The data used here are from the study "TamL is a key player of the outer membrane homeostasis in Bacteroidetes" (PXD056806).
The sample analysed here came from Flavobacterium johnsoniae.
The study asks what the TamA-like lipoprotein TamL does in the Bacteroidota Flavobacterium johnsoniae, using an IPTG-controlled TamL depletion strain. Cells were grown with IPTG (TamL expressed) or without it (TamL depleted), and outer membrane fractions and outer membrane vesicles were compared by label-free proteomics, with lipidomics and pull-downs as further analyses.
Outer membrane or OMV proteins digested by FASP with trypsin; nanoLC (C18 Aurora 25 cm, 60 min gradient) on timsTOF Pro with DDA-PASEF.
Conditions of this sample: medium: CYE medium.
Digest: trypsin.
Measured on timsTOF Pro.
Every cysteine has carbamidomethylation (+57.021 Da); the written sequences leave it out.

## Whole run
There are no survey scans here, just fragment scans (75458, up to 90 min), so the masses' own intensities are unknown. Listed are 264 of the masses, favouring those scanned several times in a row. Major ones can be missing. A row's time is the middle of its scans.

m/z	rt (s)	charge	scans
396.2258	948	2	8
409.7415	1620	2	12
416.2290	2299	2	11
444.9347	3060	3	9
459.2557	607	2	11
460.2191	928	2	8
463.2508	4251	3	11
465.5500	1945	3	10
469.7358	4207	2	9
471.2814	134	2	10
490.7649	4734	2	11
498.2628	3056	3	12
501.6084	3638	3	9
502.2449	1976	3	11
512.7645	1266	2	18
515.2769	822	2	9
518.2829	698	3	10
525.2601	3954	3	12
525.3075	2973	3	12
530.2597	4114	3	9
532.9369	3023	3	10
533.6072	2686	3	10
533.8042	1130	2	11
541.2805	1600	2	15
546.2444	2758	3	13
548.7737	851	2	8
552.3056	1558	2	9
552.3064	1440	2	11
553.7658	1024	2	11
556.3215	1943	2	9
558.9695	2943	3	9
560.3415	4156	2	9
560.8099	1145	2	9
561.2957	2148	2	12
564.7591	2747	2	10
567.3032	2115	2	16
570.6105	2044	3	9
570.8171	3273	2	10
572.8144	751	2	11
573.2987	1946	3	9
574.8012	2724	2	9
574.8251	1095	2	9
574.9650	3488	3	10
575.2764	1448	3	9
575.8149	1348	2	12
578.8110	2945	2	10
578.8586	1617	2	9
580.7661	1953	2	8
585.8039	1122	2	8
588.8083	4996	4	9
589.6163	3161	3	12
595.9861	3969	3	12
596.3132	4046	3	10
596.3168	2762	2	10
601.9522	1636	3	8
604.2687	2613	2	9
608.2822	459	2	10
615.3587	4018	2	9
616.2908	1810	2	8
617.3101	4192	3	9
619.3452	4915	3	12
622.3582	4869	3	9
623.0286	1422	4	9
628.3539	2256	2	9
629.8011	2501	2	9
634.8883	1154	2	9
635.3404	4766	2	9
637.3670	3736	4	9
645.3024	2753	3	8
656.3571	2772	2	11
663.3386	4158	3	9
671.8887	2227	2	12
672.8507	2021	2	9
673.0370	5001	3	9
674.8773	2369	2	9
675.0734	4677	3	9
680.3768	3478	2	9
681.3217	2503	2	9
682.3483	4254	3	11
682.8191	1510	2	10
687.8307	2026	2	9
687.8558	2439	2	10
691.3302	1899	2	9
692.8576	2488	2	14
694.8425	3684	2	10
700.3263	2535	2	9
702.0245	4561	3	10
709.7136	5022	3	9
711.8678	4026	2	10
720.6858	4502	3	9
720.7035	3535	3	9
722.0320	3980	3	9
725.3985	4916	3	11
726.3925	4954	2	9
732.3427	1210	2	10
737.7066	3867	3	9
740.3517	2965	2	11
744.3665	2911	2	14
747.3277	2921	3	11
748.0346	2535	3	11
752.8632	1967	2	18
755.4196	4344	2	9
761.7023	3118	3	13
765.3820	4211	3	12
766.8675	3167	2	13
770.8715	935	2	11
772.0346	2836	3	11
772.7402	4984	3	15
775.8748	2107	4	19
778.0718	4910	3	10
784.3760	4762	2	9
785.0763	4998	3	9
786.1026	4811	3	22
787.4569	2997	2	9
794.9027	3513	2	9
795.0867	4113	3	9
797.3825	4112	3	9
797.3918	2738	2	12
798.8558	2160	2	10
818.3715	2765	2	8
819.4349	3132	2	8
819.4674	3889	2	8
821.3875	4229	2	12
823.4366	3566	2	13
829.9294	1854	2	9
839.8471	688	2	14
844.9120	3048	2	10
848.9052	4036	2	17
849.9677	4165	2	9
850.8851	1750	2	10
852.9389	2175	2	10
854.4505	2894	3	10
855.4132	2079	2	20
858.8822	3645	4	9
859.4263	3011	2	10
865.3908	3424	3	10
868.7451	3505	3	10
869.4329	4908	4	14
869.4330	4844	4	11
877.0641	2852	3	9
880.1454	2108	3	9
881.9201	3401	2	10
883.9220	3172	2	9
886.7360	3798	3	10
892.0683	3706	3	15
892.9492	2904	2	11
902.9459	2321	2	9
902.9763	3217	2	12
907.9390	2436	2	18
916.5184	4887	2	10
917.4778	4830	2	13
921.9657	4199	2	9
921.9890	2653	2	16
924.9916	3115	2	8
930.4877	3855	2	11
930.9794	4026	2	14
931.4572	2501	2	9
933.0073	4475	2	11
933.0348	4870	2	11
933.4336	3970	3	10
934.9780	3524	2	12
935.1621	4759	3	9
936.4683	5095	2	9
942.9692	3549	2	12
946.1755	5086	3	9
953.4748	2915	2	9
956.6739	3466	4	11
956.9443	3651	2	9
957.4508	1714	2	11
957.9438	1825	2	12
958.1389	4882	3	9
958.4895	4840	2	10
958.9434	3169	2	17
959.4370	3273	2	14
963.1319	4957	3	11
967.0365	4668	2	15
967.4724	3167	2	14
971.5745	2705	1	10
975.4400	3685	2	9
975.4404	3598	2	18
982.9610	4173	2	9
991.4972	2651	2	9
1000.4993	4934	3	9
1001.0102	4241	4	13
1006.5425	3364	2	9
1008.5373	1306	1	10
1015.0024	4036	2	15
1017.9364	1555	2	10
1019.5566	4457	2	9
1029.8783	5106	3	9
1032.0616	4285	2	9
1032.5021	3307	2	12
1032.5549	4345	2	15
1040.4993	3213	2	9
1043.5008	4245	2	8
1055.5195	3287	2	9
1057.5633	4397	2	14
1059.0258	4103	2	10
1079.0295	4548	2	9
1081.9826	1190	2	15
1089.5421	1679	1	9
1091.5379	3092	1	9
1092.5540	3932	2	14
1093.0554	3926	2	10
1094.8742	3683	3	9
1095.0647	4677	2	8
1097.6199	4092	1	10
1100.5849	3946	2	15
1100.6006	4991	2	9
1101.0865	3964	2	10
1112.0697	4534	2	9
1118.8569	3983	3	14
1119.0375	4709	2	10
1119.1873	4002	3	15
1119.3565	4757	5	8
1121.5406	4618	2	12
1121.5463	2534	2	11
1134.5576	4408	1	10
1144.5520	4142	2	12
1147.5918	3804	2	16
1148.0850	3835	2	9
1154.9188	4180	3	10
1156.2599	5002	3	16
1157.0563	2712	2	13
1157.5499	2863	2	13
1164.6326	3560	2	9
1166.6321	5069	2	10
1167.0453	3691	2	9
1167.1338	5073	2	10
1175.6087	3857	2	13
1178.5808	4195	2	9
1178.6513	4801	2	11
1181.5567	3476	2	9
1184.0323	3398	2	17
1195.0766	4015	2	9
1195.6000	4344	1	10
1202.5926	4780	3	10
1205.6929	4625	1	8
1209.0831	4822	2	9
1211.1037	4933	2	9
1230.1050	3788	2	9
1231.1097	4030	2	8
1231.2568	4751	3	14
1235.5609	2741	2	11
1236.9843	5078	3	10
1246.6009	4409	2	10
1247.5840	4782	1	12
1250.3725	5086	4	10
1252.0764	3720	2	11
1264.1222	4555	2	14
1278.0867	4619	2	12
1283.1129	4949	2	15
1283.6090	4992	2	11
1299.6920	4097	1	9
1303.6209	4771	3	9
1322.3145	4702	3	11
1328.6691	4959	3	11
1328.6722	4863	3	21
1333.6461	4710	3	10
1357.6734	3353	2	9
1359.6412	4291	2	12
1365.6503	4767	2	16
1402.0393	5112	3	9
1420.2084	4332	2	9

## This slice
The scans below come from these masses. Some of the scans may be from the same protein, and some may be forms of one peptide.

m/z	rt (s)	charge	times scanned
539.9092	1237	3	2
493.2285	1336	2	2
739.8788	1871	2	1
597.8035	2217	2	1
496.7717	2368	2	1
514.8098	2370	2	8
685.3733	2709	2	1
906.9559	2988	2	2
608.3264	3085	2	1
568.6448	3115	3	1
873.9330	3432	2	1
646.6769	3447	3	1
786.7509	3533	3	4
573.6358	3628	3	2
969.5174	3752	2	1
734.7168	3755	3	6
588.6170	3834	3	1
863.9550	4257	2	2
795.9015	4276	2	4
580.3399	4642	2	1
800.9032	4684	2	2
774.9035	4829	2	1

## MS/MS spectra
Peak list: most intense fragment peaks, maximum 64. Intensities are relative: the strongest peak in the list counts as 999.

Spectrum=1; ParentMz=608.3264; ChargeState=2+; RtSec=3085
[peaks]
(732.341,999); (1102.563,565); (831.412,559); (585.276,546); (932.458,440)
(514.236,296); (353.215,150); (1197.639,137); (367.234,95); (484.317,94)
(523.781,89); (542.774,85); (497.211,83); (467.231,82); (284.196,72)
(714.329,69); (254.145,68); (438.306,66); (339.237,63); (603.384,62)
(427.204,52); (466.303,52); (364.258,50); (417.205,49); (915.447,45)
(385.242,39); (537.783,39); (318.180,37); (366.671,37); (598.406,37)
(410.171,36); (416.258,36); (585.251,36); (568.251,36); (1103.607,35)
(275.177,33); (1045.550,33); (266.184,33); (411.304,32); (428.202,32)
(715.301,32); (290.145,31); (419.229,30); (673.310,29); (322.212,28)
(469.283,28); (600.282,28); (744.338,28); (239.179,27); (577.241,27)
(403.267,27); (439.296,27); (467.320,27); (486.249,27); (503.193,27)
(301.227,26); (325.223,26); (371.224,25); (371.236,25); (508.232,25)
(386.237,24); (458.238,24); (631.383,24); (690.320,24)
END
Peaks accounted for: y2 290.145 | y3 427.204 | y4 514.236 | y5 585.276 | y6 732.341 | y6++ 366.671 | y7 831.412 | y8 932.458 | y9 1045.550 | y10 1102.563 | b3 284.196 | b4 385.242 | b5 484.317 | b6 631.383 | y4-NH3 497.211 | y5-NH3 568.251 | y6-H2O 714.329 | y10-H2O++ 542.774 | b3-H2O 266.184 | b4-H2O 367.234 | b5-H2O 466.303 | a6 603.384 | internal VFA 318.180 | internal TVFA 419.229
Possible sequences:
1) IGLTVFASHDR: 0.99
From: TonB-dependent receptor, plug (Fjoh_3092, A5FFB9)

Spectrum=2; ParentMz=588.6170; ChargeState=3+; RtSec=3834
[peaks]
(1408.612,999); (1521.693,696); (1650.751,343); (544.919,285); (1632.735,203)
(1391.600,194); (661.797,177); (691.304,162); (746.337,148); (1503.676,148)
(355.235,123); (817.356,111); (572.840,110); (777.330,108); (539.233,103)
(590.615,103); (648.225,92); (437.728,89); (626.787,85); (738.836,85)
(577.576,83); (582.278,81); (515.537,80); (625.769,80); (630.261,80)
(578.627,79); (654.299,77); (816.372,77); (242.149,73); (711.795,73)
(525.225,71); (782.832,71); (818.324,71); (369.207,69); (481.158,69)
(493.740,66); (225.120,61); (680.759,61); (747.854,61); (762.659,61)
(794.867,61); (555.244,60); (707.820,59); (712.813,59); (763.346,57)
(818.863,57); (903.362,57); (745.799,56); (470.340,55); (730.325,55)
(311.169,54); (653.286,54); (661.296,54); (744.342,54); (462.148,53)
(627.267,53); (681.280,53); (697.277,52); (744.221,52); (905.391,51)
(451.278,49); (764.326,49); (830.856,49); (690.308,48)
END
Peaks accounted for: no ion series assigned
Possible sequences: none found

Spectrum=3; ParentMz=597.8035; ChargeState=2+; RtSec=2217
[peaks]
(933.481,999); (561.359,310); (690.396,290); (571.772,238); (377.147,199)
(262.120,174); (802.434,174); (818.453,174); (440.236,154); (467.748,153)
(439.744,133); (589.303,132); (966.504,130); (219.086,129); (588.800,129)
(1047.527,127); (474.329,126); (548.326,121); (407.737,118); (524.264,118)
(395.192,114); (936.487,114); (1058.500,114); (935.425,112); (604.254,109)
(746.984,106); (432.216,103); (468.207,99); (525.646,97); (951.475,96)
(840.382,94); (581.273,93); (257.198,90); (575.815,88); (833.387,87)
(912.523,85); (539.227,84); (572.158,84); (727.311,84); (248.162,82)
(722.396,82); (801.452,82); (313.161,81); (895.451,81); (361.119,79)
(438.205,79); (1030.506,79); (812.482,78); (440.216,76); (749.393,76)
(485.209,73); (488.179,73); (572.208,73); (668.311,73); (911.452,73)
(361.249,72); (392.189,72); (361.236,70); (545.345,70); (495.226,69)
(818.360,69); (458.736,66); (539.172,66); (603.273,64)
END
Peaks accounted for: y3 361.249 | y4 474.329 | y5 561.359 | y6 690.396 | y7 818.453 | y8 933.481 | y9 1047.527 | y9++ 524.264 | b2 262.120 | b3 377.147 | b8 935.425 | y8-NH3++ 458.736 | y9-NH3 1030.506 | b4-NH3 488.179 | parent-H2O++ 588.800 | parent-H2O++ isotope 589.303
Possible sequences:
1) FNDQESITIK: 0.99
From: TonB-dependent receptor, plug (Fjoh_3092, A5FFB9)

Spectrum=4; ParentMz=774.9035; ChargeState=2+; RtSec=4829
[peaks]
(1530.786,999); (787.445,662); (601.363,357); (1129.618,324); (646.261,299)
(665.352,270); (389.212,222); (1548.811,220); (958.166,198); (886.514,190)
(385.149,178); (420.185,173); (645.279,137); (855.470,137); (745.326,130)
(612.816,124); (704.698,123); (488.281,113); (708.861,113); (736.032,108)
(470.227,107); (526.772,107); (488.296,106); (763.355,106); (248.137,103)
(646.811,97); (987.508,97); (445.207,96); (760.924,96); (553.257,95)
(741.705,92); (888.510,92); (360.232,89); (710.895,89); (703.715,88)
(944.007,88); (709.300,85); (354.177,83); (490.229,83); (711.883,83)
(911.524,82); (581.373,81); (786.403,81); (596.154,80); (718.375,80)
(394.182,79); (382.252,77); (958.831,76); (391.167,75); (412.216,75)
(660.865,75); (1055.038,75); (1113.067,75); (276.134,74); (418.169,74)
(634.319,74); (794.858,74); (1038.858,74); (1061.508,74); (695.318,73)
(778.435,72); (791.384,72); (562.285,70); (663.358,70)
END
Peaks accounted for: y3 389.212 | y4 488.281 | y5 601.363 | y6 787.445 | y7 886.514 | y9 1129.618 | b2 276.134 | b4 420.185 | b9 1061.508 | b6-H2O 645.279 | b6-NH3 646.261 | b7-NH3 745.326 | a2 248.137
Possible sequences:
1) QFGSGWVWLVVDR: 0.99
From: Superoxide dismutase (SAMN05444388_105342, A0A1M5PEC3)

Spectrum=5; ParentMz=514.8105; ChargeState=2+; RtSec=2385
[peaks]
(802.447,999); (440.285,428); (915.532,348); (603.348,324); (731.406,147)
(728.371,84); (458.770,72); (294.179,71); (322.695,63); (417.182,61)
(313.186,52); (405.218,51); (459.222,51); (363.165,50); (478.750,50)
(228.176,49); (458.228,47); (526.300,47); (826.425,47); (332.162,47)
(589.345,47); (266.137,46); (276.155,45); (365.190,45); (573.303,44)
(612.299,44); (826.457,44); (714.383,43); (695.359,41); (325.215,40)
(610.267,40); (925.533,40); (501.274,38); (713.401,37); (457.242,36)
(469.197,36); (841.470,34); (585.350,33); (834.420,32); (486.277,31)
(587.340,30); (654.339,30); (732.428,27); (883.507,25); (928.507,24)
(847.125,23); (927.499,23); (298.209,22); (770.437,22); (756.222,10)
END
Peaks accounted for: y4 440.285 | y5 603.348 | y6 731.406 | y7 802.447 | y8 915.532 | b3 298.209 | b5 589.345 | y6-NH3 714.383 | internal PPV 294.179 | internal LAQ 313.186 | internal AQY 363.165 | internal YPPV 457.242
Possible sequences:
1) ILAQYPPVK: 0.99
From: DUF4136 domain-containing protein (SAMN05444388_11386, A0A1M6S526)

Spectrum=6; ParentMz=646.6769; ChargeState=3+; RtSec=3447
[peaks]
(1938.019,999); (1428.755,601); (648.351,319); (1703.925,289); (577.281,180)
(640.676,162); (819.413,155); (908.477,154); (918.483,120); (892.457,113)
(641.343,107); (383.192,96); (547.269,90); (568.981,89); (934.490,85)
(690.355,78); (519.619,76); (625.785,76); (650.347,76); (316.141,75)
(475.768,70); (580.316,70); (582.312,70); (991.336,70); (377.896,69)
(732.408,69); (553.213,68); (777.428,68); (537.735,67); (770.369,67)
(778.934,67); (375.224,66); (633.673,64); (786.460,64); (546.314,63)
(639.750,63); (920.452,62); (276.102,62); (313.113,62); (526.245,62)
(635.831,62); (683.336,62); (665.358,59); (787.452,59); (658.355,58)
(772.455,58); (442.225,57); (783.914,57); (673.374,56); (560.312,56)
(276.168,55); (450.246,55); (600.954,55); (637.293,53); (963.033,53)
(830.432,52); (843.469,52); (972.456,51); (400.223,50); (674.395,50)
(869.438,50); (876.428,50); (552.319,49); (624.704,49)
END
Peaks accounted for: y3 375.224 | y5 577.281 | y6 690.355 | y7 819.413 | y8 918.483 | y13 1428.755 | y14++ 778.934 | y14+++ 519.619 | y15 1703.925 | b7 777.428 | b8 892.457 | b10++ 560.312 | y15-H2O++ 843.469 | b15-NH3++ 830.432 | parent-H2O+++ 640.676 | parent 1938.019 | internal PGID 383.192
Possible sequences:
1) AYFKPGIDKVEISDLDK: 0.99
From: DUF4136 domain-containing protein (SAMN05444388_11386, A0A1M6S526)

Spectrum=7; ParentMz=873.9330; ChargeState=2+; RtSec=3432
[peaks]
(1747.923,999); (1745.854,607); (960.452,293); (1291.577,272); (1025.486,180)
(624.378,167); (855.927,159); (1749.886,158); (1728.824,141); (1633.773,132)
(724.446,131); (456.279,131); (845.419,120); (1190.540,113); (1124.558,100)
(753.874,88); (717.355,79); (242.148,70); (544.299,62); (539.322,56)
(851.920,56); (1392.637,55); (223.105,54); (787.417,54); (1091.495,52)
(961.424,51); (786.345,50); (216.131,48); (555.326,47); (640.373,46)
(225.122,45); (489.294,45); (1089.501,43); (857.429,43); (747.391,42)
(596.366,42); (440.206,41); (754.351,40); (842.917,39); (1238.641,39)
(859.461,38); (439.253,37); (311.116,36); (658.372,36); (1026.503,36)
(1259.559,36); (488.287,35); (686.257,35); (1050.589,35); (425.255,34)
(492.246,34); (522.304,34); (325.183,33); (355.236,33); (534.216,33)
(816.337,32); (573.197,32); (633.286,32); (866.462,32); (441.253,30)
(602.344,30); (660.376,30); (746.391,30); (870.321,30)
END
Peaks accounted for: y4 488.287 | y5 602.344 | y6 717.355 | y7 845.419 | y8 960.452 | y9 1089.501 | y10 1190.540 | y11 1291.577 | y12 1392.637 | y14 1633.773 | b2 242.148 | b3 355.236 | b4 456.279 | b6 658.372 | b7 787.417 | b11 1259.559 | b2-NH3 225.122 | b4-NH3 439.253 | b5-H2O 539.322 | b6-H2O 640.373
Possible sequences:
1) LQITTTEDQDNPLMK: 0.99
From: Superoxide dismutase (SAMN05444388_105342, A0A1M5PEC3)

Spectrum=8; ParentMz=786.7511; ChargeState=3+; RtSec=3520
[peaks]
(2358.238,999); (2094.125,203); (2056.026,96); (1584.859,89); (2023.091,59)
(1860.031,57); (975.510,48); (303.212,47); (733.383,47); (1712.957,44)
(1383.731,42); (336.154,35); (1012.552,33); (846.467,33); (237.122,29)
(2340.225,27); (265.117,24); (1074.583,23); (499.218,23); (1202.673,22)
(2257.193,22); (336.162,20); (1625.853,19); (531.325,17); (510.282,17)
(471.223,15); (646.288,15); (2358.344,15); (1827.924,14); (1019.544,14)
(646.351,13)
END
Peaks accounted for: y2 303.212 | y4 531.325 | y5 646.351 | y6 733.383 | y7 846.467 | y8 975.510 | y9 1074.583 | y10 1202.673 | y14 1584.859 | y15 1712.957 | y16 1860.031 | y17 2023.091 | y18 2094.125 | y19 2257.193 | b2 265.117 | b3 336.154 | b4 499.218 | b5 646.288 | b12 1383.731 | b14 1625.853 | b16 1827.924 | b18 2056.026 | a2 237.122 | a4 471.223 | parent 2358.238
Possible sequences:
1) TYAYFKPGIDKVEISDLDKR: 0.99
From: DUF4136 domain-containing protein (SAMN05444388_11386, A0A1M6S526)

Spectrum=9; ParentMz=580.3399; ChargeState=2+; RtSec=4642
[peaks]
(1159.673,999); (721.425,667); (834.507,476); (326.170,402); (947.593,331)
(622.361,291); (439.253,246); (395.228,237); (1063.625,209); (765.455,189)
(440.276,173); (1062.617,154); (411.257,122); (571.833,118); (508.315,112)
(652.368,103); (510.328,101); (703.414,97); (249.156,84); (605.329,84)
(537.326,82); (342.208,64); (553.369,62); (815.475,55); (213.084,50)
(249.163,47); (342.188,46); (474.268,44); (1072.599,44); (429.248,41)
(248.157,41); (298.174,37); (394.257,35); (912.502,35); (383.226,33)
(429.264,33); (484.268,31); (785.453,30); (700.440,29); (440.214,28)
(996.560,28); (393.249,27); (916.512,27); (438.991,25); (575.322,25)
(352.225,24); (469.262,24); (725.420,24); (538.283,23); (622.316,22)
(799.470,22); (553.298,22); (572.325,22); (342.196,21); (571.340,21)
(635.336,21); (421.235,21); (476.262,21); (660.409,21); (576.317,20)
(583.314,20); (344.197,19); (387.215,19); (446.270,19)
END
Peaks accounted for: y2 248.157 | y3 395.228 | y4 508.315 | y5 622.361 | y6 721.425 | y7 834.507 | y8 947.593 | y9 1062.617 | b2 213.084 | b3 326.170 | b4 439.253 | b6 652.368 | b7 765.455 | b8 912.502 | y5-NH3 605.329 | y6-H2O 703.414 | b6-NH3 635.336 | a3 298.174 | a4 411.257 | parent-H2O++ 571.340 | parent-NH3++ 571.833 | parent 1159.673 | internal VNIF 474.268
Possible sequences:
1) PDLLVNIFTK: 0.99
From: DUF4136 domain-containing protein (SAMN05444388_11386, A0A1M6S526)

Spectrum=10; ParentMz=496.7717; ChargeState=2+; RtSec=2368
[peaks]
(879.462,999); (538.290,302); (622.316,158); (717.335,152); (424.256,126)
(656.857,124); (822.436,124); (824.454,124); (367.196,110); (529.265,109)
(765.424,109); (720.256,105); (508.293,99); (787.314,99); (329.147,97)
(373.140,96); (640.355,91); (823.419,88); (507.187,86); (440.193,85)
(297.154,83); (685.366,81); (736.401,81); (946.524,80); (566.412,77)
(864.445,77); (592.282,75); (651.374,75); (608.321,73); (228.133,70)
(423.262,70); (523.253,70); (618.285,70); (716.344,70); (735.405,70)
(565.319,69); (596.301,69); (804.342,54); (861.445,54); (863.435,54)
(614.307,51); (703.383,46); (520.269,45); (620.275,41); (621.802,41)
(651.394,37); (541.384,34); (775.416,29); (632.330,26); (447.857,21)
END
Peaks accounted for: y3 423.262 | y4 538.290 | y5 651.374 | y6 765.424 | y7 822.436 | y8 879.462 | b3 228.133 | y8-H2O 861.445
Possible sequences:
1) IGGNIDYIK: 0.99
From: TonB-dependent receptor, plug (Fjoh_3092, A5FFB9)

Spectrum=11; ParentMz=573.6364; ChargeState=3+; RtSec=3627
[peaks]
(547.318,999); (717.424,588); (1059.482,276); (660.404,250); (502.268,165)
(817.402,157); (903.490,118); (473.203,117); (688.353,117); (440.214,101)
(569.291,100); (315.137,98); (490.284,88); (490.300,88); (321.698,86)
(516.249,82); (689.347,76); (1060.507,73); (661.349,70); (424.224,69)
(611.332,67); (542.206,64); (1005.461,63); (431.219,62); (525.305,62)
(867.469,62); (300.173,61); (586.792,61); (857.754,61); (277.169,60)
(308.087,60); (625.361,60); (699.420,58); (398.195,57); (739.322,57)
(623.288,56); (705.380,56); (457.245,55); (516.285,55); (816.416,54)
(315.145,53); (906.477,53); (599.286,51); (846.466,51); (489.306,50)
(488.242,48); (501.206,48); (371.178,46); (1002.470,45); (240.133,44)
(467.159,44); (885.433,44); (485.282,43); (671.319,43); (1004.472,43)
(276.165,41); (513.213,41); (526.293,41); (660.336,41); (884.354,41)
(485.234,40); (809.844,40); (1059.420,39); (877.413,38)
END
Peaks accounted for: y2 276.165 | y4 490.300 | y5 547.318 | y6 660.404 | y7 717.424 | y8 846.466 | y9 903.490 | y10++ 516.285 | b4 502.268 | b5 688.353 | b6 816.416 | b8 1002.470 | b9 1059.482 | b10++ 586.792 | y6-H2O++ 321.698 | y7-H2O 699.420 | b2-H2O 240.133 | b3-H2O 371.178 | b5-NH3 671.319 | internal IW 300.173 | internal WQ 315.145 | internal WQGE 501.206
Possible sequences:
1) KEMIWQGEGIGTLTR: 0.70
2) KEMIWQGEGLGTLTR: 0.25
From: DUF4136 domain-containing protein (SAMN05444388_11386, A0A1M6S526)

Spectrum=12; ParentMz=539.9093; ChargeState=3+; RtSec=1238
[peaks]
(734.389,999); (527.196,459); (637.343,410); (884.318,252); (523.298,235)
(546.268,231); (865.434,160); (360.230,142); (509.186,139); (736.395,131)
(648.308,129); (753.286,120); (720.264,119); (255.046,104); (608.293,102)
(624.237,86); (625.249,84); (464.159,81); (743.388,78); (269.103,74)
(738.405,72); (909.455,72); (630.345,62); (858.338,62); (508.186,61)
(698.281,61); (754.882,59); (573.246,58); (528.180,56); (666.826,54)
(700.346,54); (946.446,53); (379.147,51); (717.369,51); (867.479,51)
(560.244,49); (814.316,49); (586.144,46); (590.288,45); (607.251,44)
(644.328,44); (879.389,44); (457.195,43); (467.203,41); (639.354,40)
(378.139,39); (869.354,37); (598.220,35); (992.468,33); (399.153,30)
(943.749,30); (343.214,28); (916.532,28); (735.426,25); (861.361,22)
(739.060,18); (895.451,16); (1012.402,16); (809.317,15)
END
Peaks accounted for: y3 360.230 | y4 523.298 | y5 637.343 | y6 734.389 | y7 865.434 | y9++ 546.268 | b2 269.103 | b4 527.196 | b5 624.237 | b6 753.286 | b7 884.318 | y3-NH3 343.214 | y6-NH3 717.369 | b4-H2O 509.186
Possible sequences:
1) MHEEPEMPNYGKR: 0.99
From: Methionine aminopeptidase (map, A0A1M5FWJ4)

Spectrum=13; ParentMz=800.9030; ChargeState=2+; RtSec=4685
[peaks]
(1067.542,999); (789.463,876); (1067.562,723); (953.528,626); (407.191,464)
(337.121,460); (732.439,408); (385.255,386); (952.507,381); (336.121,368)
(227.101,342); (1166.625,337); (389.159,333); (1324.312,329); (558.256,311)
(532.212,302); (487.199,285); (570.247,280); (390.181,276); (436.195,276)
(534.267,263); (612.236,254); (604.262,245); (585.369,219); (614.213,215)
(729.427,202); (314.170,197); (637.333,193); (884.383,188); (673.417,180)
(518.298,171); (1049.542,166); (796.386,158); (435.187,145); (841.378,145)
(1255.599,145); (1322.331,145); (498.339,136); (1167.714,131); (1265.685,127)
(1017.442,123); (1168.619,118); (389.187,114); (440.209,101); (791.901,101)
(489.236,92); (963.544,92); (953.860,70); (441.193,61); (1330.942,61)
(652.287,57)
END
Peaks accounted for: y3 385.255 | y4 498.339 | y5 585.369 | y6 732.439 | y7 789.463 | y9 1067.542 | y10 1166.625 | y11 1265.685 | b3 336.121 | b4 435.187 | y9-H2O 1049.542 | a4 407.191 | parent-H2O++ 791.901 | internal VVD 314.170
Possible sequences:
1) GDYVVDYGFSLLPR: 0.99
From: TonB-dependent receptor, plug (Fjoh_3092, A5FFB9)

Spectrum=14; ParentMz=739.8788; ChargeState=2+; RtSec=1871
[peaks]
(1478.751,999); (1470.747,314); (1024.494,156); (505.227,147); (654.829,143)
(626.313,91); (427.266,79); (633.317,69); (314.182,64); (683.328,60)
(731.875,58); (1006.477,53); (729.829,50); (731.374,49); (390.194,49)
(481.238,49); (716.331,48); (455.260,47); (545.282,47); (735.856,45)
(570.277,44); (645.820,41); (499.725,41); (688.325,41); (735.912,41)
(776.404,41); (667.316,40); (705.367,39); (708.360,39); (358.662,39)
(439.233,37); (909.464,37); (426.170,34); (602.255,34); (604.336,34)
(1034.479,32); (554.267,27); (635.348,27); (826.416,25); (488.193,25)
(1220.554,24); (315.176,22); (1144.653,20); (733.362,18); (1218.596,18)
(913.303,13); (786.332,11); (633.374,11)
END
Peaks accounted for: y3 390.194 | y4 505.227 | y5 633.317 | y7 909.464 | y8 1024.494 | y10++ 626.313 | y11++ 654.829 | y12++ 683.328 | b5 455.260 | b6 570.277 | b10++ 545.282 | b11 1218.596 | y4-NH3 488.193 | y8-H2O 1006.477 | y11-H2O++ 645.820 | b7-NH3 716.331 | a5 427.266 | parent-NH3++ 731.374 | parent 1478.751 | parent-NH3++ isotope 731.875
Possible sequences:
1) IGGNIDYIKDENK: 0.99
From: TonB-dependent receptor, plug (Fjoh_3092, A5FFB9)

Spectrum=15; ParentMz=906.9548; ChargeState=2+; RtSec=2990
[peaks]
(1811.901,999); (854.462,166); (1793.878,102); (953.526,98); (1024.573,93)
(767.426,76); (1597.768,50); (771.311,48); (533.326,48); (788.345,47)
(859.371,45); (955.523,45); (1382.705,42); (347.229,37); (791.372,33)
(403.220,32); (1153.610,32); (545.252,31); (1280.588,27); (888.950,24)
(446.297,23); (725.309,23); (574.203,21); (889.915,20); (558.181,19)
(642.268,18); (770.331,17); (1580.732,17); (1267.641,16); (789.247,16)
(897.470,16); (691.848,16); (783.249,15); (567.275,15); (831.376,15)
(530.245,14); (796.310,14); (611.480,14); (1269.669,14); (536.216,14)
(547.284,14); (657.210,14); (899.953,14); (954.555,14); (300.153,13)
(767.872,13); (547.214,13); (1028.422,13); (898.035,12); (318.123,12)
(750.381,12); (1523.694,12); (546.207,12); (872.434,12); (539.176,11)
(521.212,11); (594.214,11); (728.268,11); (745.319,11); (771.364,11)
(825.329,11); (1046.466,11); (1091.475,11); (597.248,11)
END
Peaks accounted for: no ion series assigned
Possible sequences: no reliable match
Seems to contain ions of: ITSENNEAVSYASVSIK [z=2] - y3 347.229 | y4 446.297 | y5 533.326 | b5 545.252 | y7 767.426 | b7 788.345 | y8 854.462 | y9 953.526 | y10 1024.573 | y11 1153.610 | y15 1597.768

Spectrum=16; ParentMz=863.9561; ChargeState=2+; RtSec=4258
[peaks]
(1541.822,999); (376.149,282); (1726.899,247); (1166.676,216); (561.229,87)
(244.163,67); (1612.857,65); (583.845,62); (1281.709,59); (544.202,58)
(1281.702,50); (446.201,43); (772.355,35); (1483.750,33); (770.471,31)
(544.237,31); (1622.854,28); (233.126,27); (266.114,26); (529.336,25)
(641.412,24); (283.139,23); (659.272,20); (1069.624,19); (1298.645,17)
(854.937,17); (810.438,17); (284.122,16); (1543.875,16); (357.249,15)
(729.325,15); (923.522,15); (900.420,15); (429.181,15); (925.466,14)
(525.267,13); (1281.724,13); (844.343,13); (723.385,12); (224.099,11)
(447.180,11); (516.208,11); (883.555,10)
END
Peaks accounted for: y2 244.163 | y3 357.249 | y5 529.336 | y7 770.471 | y8 883.555 | y10 1069.624 | y11 1166.676 | y11++ 583.845 | y12 1281.702 | y14 1541.822 | y15 1612.857 | b3 283.139 | b4 446.201 | b5 561.229 | b7 729.325 | b8 844.343 | b14 1483.750 | b3-NH3 266.114 | b4-NH3 429.181 | b5-NH3 544.202 | parent-H2O++ 854.937 | parent 1726.899 | internal DPA 284.122 | internal PYD 376.149 | internal PADIQ 525.267 | internal PYDPA 544.237
Possible sequences:
1) NAPYDPADIQLTAIPK: 0.99
From: TonB-dependent receptor, plug (Fjoh_3092, A5FFB9)

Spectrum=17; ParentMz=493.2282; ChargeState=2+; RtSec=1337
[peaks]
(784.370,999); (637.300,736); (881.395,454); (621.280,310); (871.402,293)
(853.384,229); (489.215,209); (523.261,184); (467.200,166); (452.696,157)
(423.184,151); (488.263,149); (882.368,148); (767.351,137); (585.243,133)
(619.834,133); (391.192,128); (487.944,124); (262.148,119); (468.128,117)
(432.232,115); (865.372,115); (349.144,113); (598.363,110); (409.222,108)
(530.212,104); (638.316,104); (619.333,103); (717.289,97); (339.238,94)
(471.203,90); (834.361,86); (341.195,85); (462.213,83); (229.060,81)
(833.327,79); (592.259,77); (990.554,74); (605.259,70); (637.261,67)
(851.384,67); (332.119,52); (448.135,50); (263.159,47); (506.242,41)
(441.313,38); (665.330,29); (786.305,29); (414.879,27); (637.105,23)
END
Peaks accounted for: y2 262.148 | y3 409.222 | y4 523.261 | y5 637.300 | y6 784.370 | y7 871.402 | b3 349.144 | y4-NH3 506.242 | y6-NH3 767.351 | y7-H2O 853.384 | b3-NH3 332.119
Possible sequences:
1) NSFNNFSR: 0.99
From: TonB-dependent receptor, plug (Fjoh_3092, A5FFB9)

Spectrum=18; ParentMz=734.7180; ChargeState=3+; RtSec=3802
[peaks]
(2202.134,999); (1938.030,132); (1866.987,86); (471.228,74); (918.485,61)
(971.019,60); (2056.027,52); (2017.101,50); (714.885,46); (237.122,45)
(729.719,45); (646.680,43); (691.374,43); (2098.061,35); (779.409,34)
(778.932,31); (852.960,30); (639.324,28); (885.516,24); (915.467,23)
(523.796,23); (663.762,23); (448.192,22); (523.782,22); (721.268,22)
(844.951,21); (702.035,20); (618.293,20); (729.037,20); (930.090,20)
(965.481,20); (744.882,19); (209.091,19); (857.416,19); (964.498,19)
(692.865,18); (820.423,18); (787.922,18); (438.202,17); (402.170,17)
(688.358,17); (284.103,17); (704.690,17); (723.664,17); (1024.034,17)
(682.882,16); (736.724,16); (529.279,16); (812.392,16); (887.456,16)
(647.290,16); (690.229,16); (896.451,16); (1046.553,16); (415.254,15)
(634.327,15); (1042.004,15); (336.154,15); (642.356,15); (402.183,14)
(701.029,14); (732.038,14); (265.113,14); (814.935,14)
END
Compared with scan 8, this peptide measures about 156.10 Da lighter. Shared peaks include that scan's b3 and b18. Shifted by that mass: scan 8's y9 to 918.485 (y8 here), y10 to 1046.553 (y9 here), y17 to 1866.987 (y16 here), y18 to 1938.030 (y17 here).
Peaks accounted for: y8 918.485 | y9 1046.553 | y9++ 523.796 | y13++ 714.885 | y14++ 778.932 | y16 1866.987 | y17 1938.030 | y17+++ 646.680 | b3 336.154 | b17++ 971.019 | b18 2056.027 | b11-NH3++ 634.327 | a2 237.122 | parent-NH3+++ 729.037 | parent 2202.134
Possible sequences:
1) TYAYFKPGIDKVEISDLDK: 0.90
From: DUF4136 domain-containing protein (SAMN05444388_11386, A0A1M6S526)

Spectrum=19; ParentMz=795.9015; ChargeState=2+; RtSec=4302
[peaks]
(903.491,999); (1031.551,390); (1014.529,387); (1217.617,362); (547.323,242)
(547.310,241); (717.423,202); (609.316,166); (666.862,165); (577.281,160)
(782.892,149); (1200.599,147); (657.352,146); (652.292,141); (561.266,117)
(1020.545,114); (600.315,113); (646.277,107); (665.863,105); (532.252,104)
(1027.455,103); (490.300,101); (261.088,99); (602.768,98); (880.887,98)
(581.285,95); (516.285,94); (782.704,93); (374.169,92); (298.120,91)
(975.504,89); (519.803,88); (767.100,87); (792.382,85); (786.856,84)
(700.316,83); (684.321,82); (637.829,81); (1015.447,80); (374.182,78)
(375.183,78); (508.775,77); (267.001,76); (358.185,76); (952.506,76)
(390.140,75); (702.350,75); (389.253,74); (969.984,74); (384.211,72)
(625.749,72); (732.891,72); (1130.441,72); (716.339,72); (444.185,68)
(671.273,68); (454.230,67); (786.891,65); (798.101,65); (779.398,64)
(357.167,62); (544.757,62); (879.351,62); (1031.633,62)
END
Peaks accounted for: y3 389.253 | y4 490.300 | y5 547.323 | y7 717.423 | y9 903.491 | y10 1031.551 | y10++ 516.285 | y11 1217.617 | y11++ 609.316 | y12++ 665.863 | b2 261.088 | b3 374.169 | y10-NH3 1014.529 | y11-NH3 1200.599 | y11-H2O++ 600.315 | y12-NH3++ 657.352 | b5-NH3 671.273 | b9-NH3 1027.455 | parent-H2O++ 786.891
Possible sequences:
1) EMIWQGEGIGTLTR: 0.70
2) EMIWQGEGLGTLTR: 0.25
From: DUF4136 domain-containing protein (SAMN05444388_11386, A0A1M6S526)

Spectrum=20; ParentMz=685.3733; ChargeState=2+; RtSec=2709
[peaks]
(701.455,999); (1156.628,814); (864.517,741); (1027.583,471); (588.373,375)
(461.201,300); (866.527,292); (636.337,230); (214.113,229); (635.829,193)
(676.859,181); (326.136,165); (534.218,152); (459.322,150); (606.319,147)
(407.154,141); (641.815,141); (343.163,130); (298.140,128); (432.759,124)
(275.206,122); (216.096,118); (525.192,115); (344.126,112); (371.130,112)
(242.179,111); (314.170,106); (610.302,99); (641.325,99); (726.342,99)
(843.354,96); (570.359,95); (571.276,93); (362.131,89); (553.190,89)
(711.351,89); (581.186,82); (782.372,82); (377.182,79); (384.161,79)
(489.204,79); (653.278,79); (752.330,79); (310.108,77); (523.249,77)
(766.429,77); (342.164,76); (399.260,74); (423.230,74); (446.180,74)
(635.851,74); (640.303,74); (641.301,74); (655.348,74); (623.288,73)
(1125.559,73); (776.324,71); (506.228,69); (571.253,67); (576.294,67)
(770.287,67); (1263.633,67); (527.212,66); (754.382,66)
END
Peaks accounted for: y2 275.206 | y4 459.322 | y5 588.373 | y6 701.455 | y7 864.517 | y7++ 432.759 | y8 1027.583 | y9 1156.628 | y10++ 635.829 | b3 343.163 | b4 506.228 | b6 782.372 | y5-H2O 570.359 | b3-NH3 326.136 | b4-NH3 489.204 | a6 754.382 | parent-NH3++ 676.859 | internal IEA 314.170 | internal NEY 407.154
Possible sequences:
1) VNEYYIEALKK: 0.99
From: Superoxide dismutase (SAMN05444388_105342, A0A1M5PEC3)

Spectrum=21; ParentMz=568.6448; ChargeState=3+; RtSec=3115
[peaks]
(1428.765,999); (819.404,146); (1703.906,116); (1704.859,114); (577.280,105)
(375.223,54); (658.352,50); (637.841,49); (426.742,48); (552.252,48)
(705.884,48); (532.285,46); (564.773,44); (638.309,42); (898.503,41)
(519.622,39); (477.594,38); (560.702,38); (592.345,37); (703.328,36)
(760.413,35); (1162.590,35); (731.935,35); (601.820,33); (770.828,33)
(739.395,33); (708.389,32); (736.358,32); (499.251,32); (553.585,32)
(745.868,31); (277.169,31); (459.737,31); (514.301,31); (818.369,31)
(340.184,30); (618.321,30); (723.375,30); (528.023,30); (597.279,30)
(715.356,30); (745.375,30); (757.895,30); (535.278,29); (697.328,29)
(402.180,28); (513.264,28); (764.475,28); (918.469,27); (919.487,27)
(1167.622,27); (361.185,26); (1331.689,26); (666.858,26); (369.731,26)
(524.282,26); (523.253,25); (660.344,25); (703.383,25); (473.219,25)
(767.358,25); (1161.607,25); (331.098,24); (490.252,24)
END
Relative to scan 6, this peptide measures about 234.10 Da lighter. Shared peaks include that scan's y3, y5, y7, y8, y13 and y14+++. Moved by the same mass: that scan's b8 to 658.352 (b6 here).
Peaks accounted for: y3 375.223 | y4 490.252 | y5 577.280 | y7 819.404 | y8 918.469 | y8++ 459.737 | y10 1161.607 | y11++ 637.841 | y12 1331.689 | y13 1428.765 | y14+++ 519.622 | b6 658.352 | y4-NH3 473.219 | y13-H2O++ 705.884 | parent 1703.906
Possible sequences:
1) FKPGIDKVEISDLDK: 0.99
From: DUF4136 domain-containing protein (SAMN05444388_11386, A0A1M6S526)

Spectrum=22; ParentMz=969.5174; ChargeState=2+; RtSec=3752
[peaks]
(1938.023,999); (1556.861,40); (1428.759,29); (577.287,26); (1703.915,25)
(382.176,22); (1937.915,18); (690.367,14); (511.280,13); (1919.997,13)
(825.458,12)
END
Same neutral mass as scan 6, in a different charge state, but 5 min later. Shared peaks include scan 6's y5, y6, y13 and y15.
Peaks accounted for: y5 577.287 | y6 690.367 | y13 1428.759 | y14 1556.861 | y15 1703.915 | b3 382.176 | parent 1938.023
Possible sequences:
1) AYFKPGIDKVEISDLDK: 0.90
From: DUF4136 domain-containing protein (SAMN05444388_11386, A0A1M6S526)

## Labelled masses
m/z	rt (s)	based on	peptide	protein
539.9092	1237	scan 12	MHEEPEMPNYGKR	map
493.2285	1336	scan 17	NSFNNFSR	TonB-dependent receptor, plug (A5FFB9)
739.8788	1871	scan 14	IGGNIDYIKDENK	TonB-dependent receptor, plug (A5FFB9)
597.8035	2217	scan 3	FNDQESITIK	TonB-dependent receptor, plug (A5FFB9)
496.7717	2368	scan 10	IGGNIDYIK	TonB-dependent receptor, plug (A5FFB9)
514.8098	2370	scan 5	ILAQYPPVK	DUF4136 domain-containing protein (A0A1M6S526)
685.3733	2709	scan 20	VNEYYIEALKK	Superoxide dismutase (A0A1M5PEC3)
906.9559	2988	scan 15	no label	-
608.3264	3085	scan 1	IGLTVFASHDR	TonB-dependent receptor, plug (A5FFB9)
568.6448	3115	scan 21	FKPGIDKVEISDLDK	DUF4136 domain-containing protein (A0A1M6S526)
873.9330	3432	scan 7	LQITTTEDQDNPLMK	Superoxide dismutase (A0A1M5PEC3)
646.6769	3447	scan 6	AYFKPGIDKVEISDLDK	DUF4136 domain-containing protein (A0A1M6S526)
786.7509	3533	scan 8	TYAYFKPGIDKVEISDLDKR	DUF4136 domain-containing protein (A0A1M6S526)
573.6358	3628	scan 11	KEMIWQGEGIGTLTR (I or L uncertain)	DUF4136 domain-containing protein (A0A1M6S526)
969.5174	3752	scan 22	AYFKPGIDKVEISDLDK	DUF4136 domain-containing protein (A0A1M6S526)
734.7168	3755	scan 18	TYAYFKPGIDKVEISDLDK	DUF4136 domain-containing protein (A0A1M6S526)
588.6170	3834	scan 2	no label	-
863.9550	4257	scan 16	NAPYDPADIQLTAIPK	TonB-dependent receptor, plug (A5FFB9)
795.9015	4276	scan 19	EMIWQGEGIGTLTR (I or L uncertain)	DUF4136 domain-containing protein (A0A1M6S526)
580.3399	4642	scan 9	PDLLVNIFTK	DUF4136 domain-containing protein (A0A1M6S526)
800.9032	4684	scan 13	GDYVVDYGFSLLPR	TonB-dependent receptor, plug (A5FFB9)
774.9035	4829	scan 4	QFGSGWVWLVVDR	Superoxide dismutase (A0A1M5PEC3)

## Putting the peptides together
- Scans 1, 3, 10, 13, 14, 16 and 17: 7 peptides of TonB-dependent receptor, plug (Fjoh_3092, A5FFB9). These scans cover residues 270-296, 328-340, 364-381 and 463-476 of its 726 residues.
- Scans 4, 7 and 20: 3 peptides of Superoxide dismutase (SAMN05444388_105342, A0A1M5PEC3). These scans cover residues 173-185, 189-203 and 246-256 of its 260 residues.
- Scans 5, 6, 8, 9, 11, 18, 19, 21 and 22: 8 peptides of DUF4136 domain-containing protein (SAMN05444388_11386, A0A1M6S526). These scans cover residues 38-57, 78-87, 139-153 and 169-177 of its 178 residues.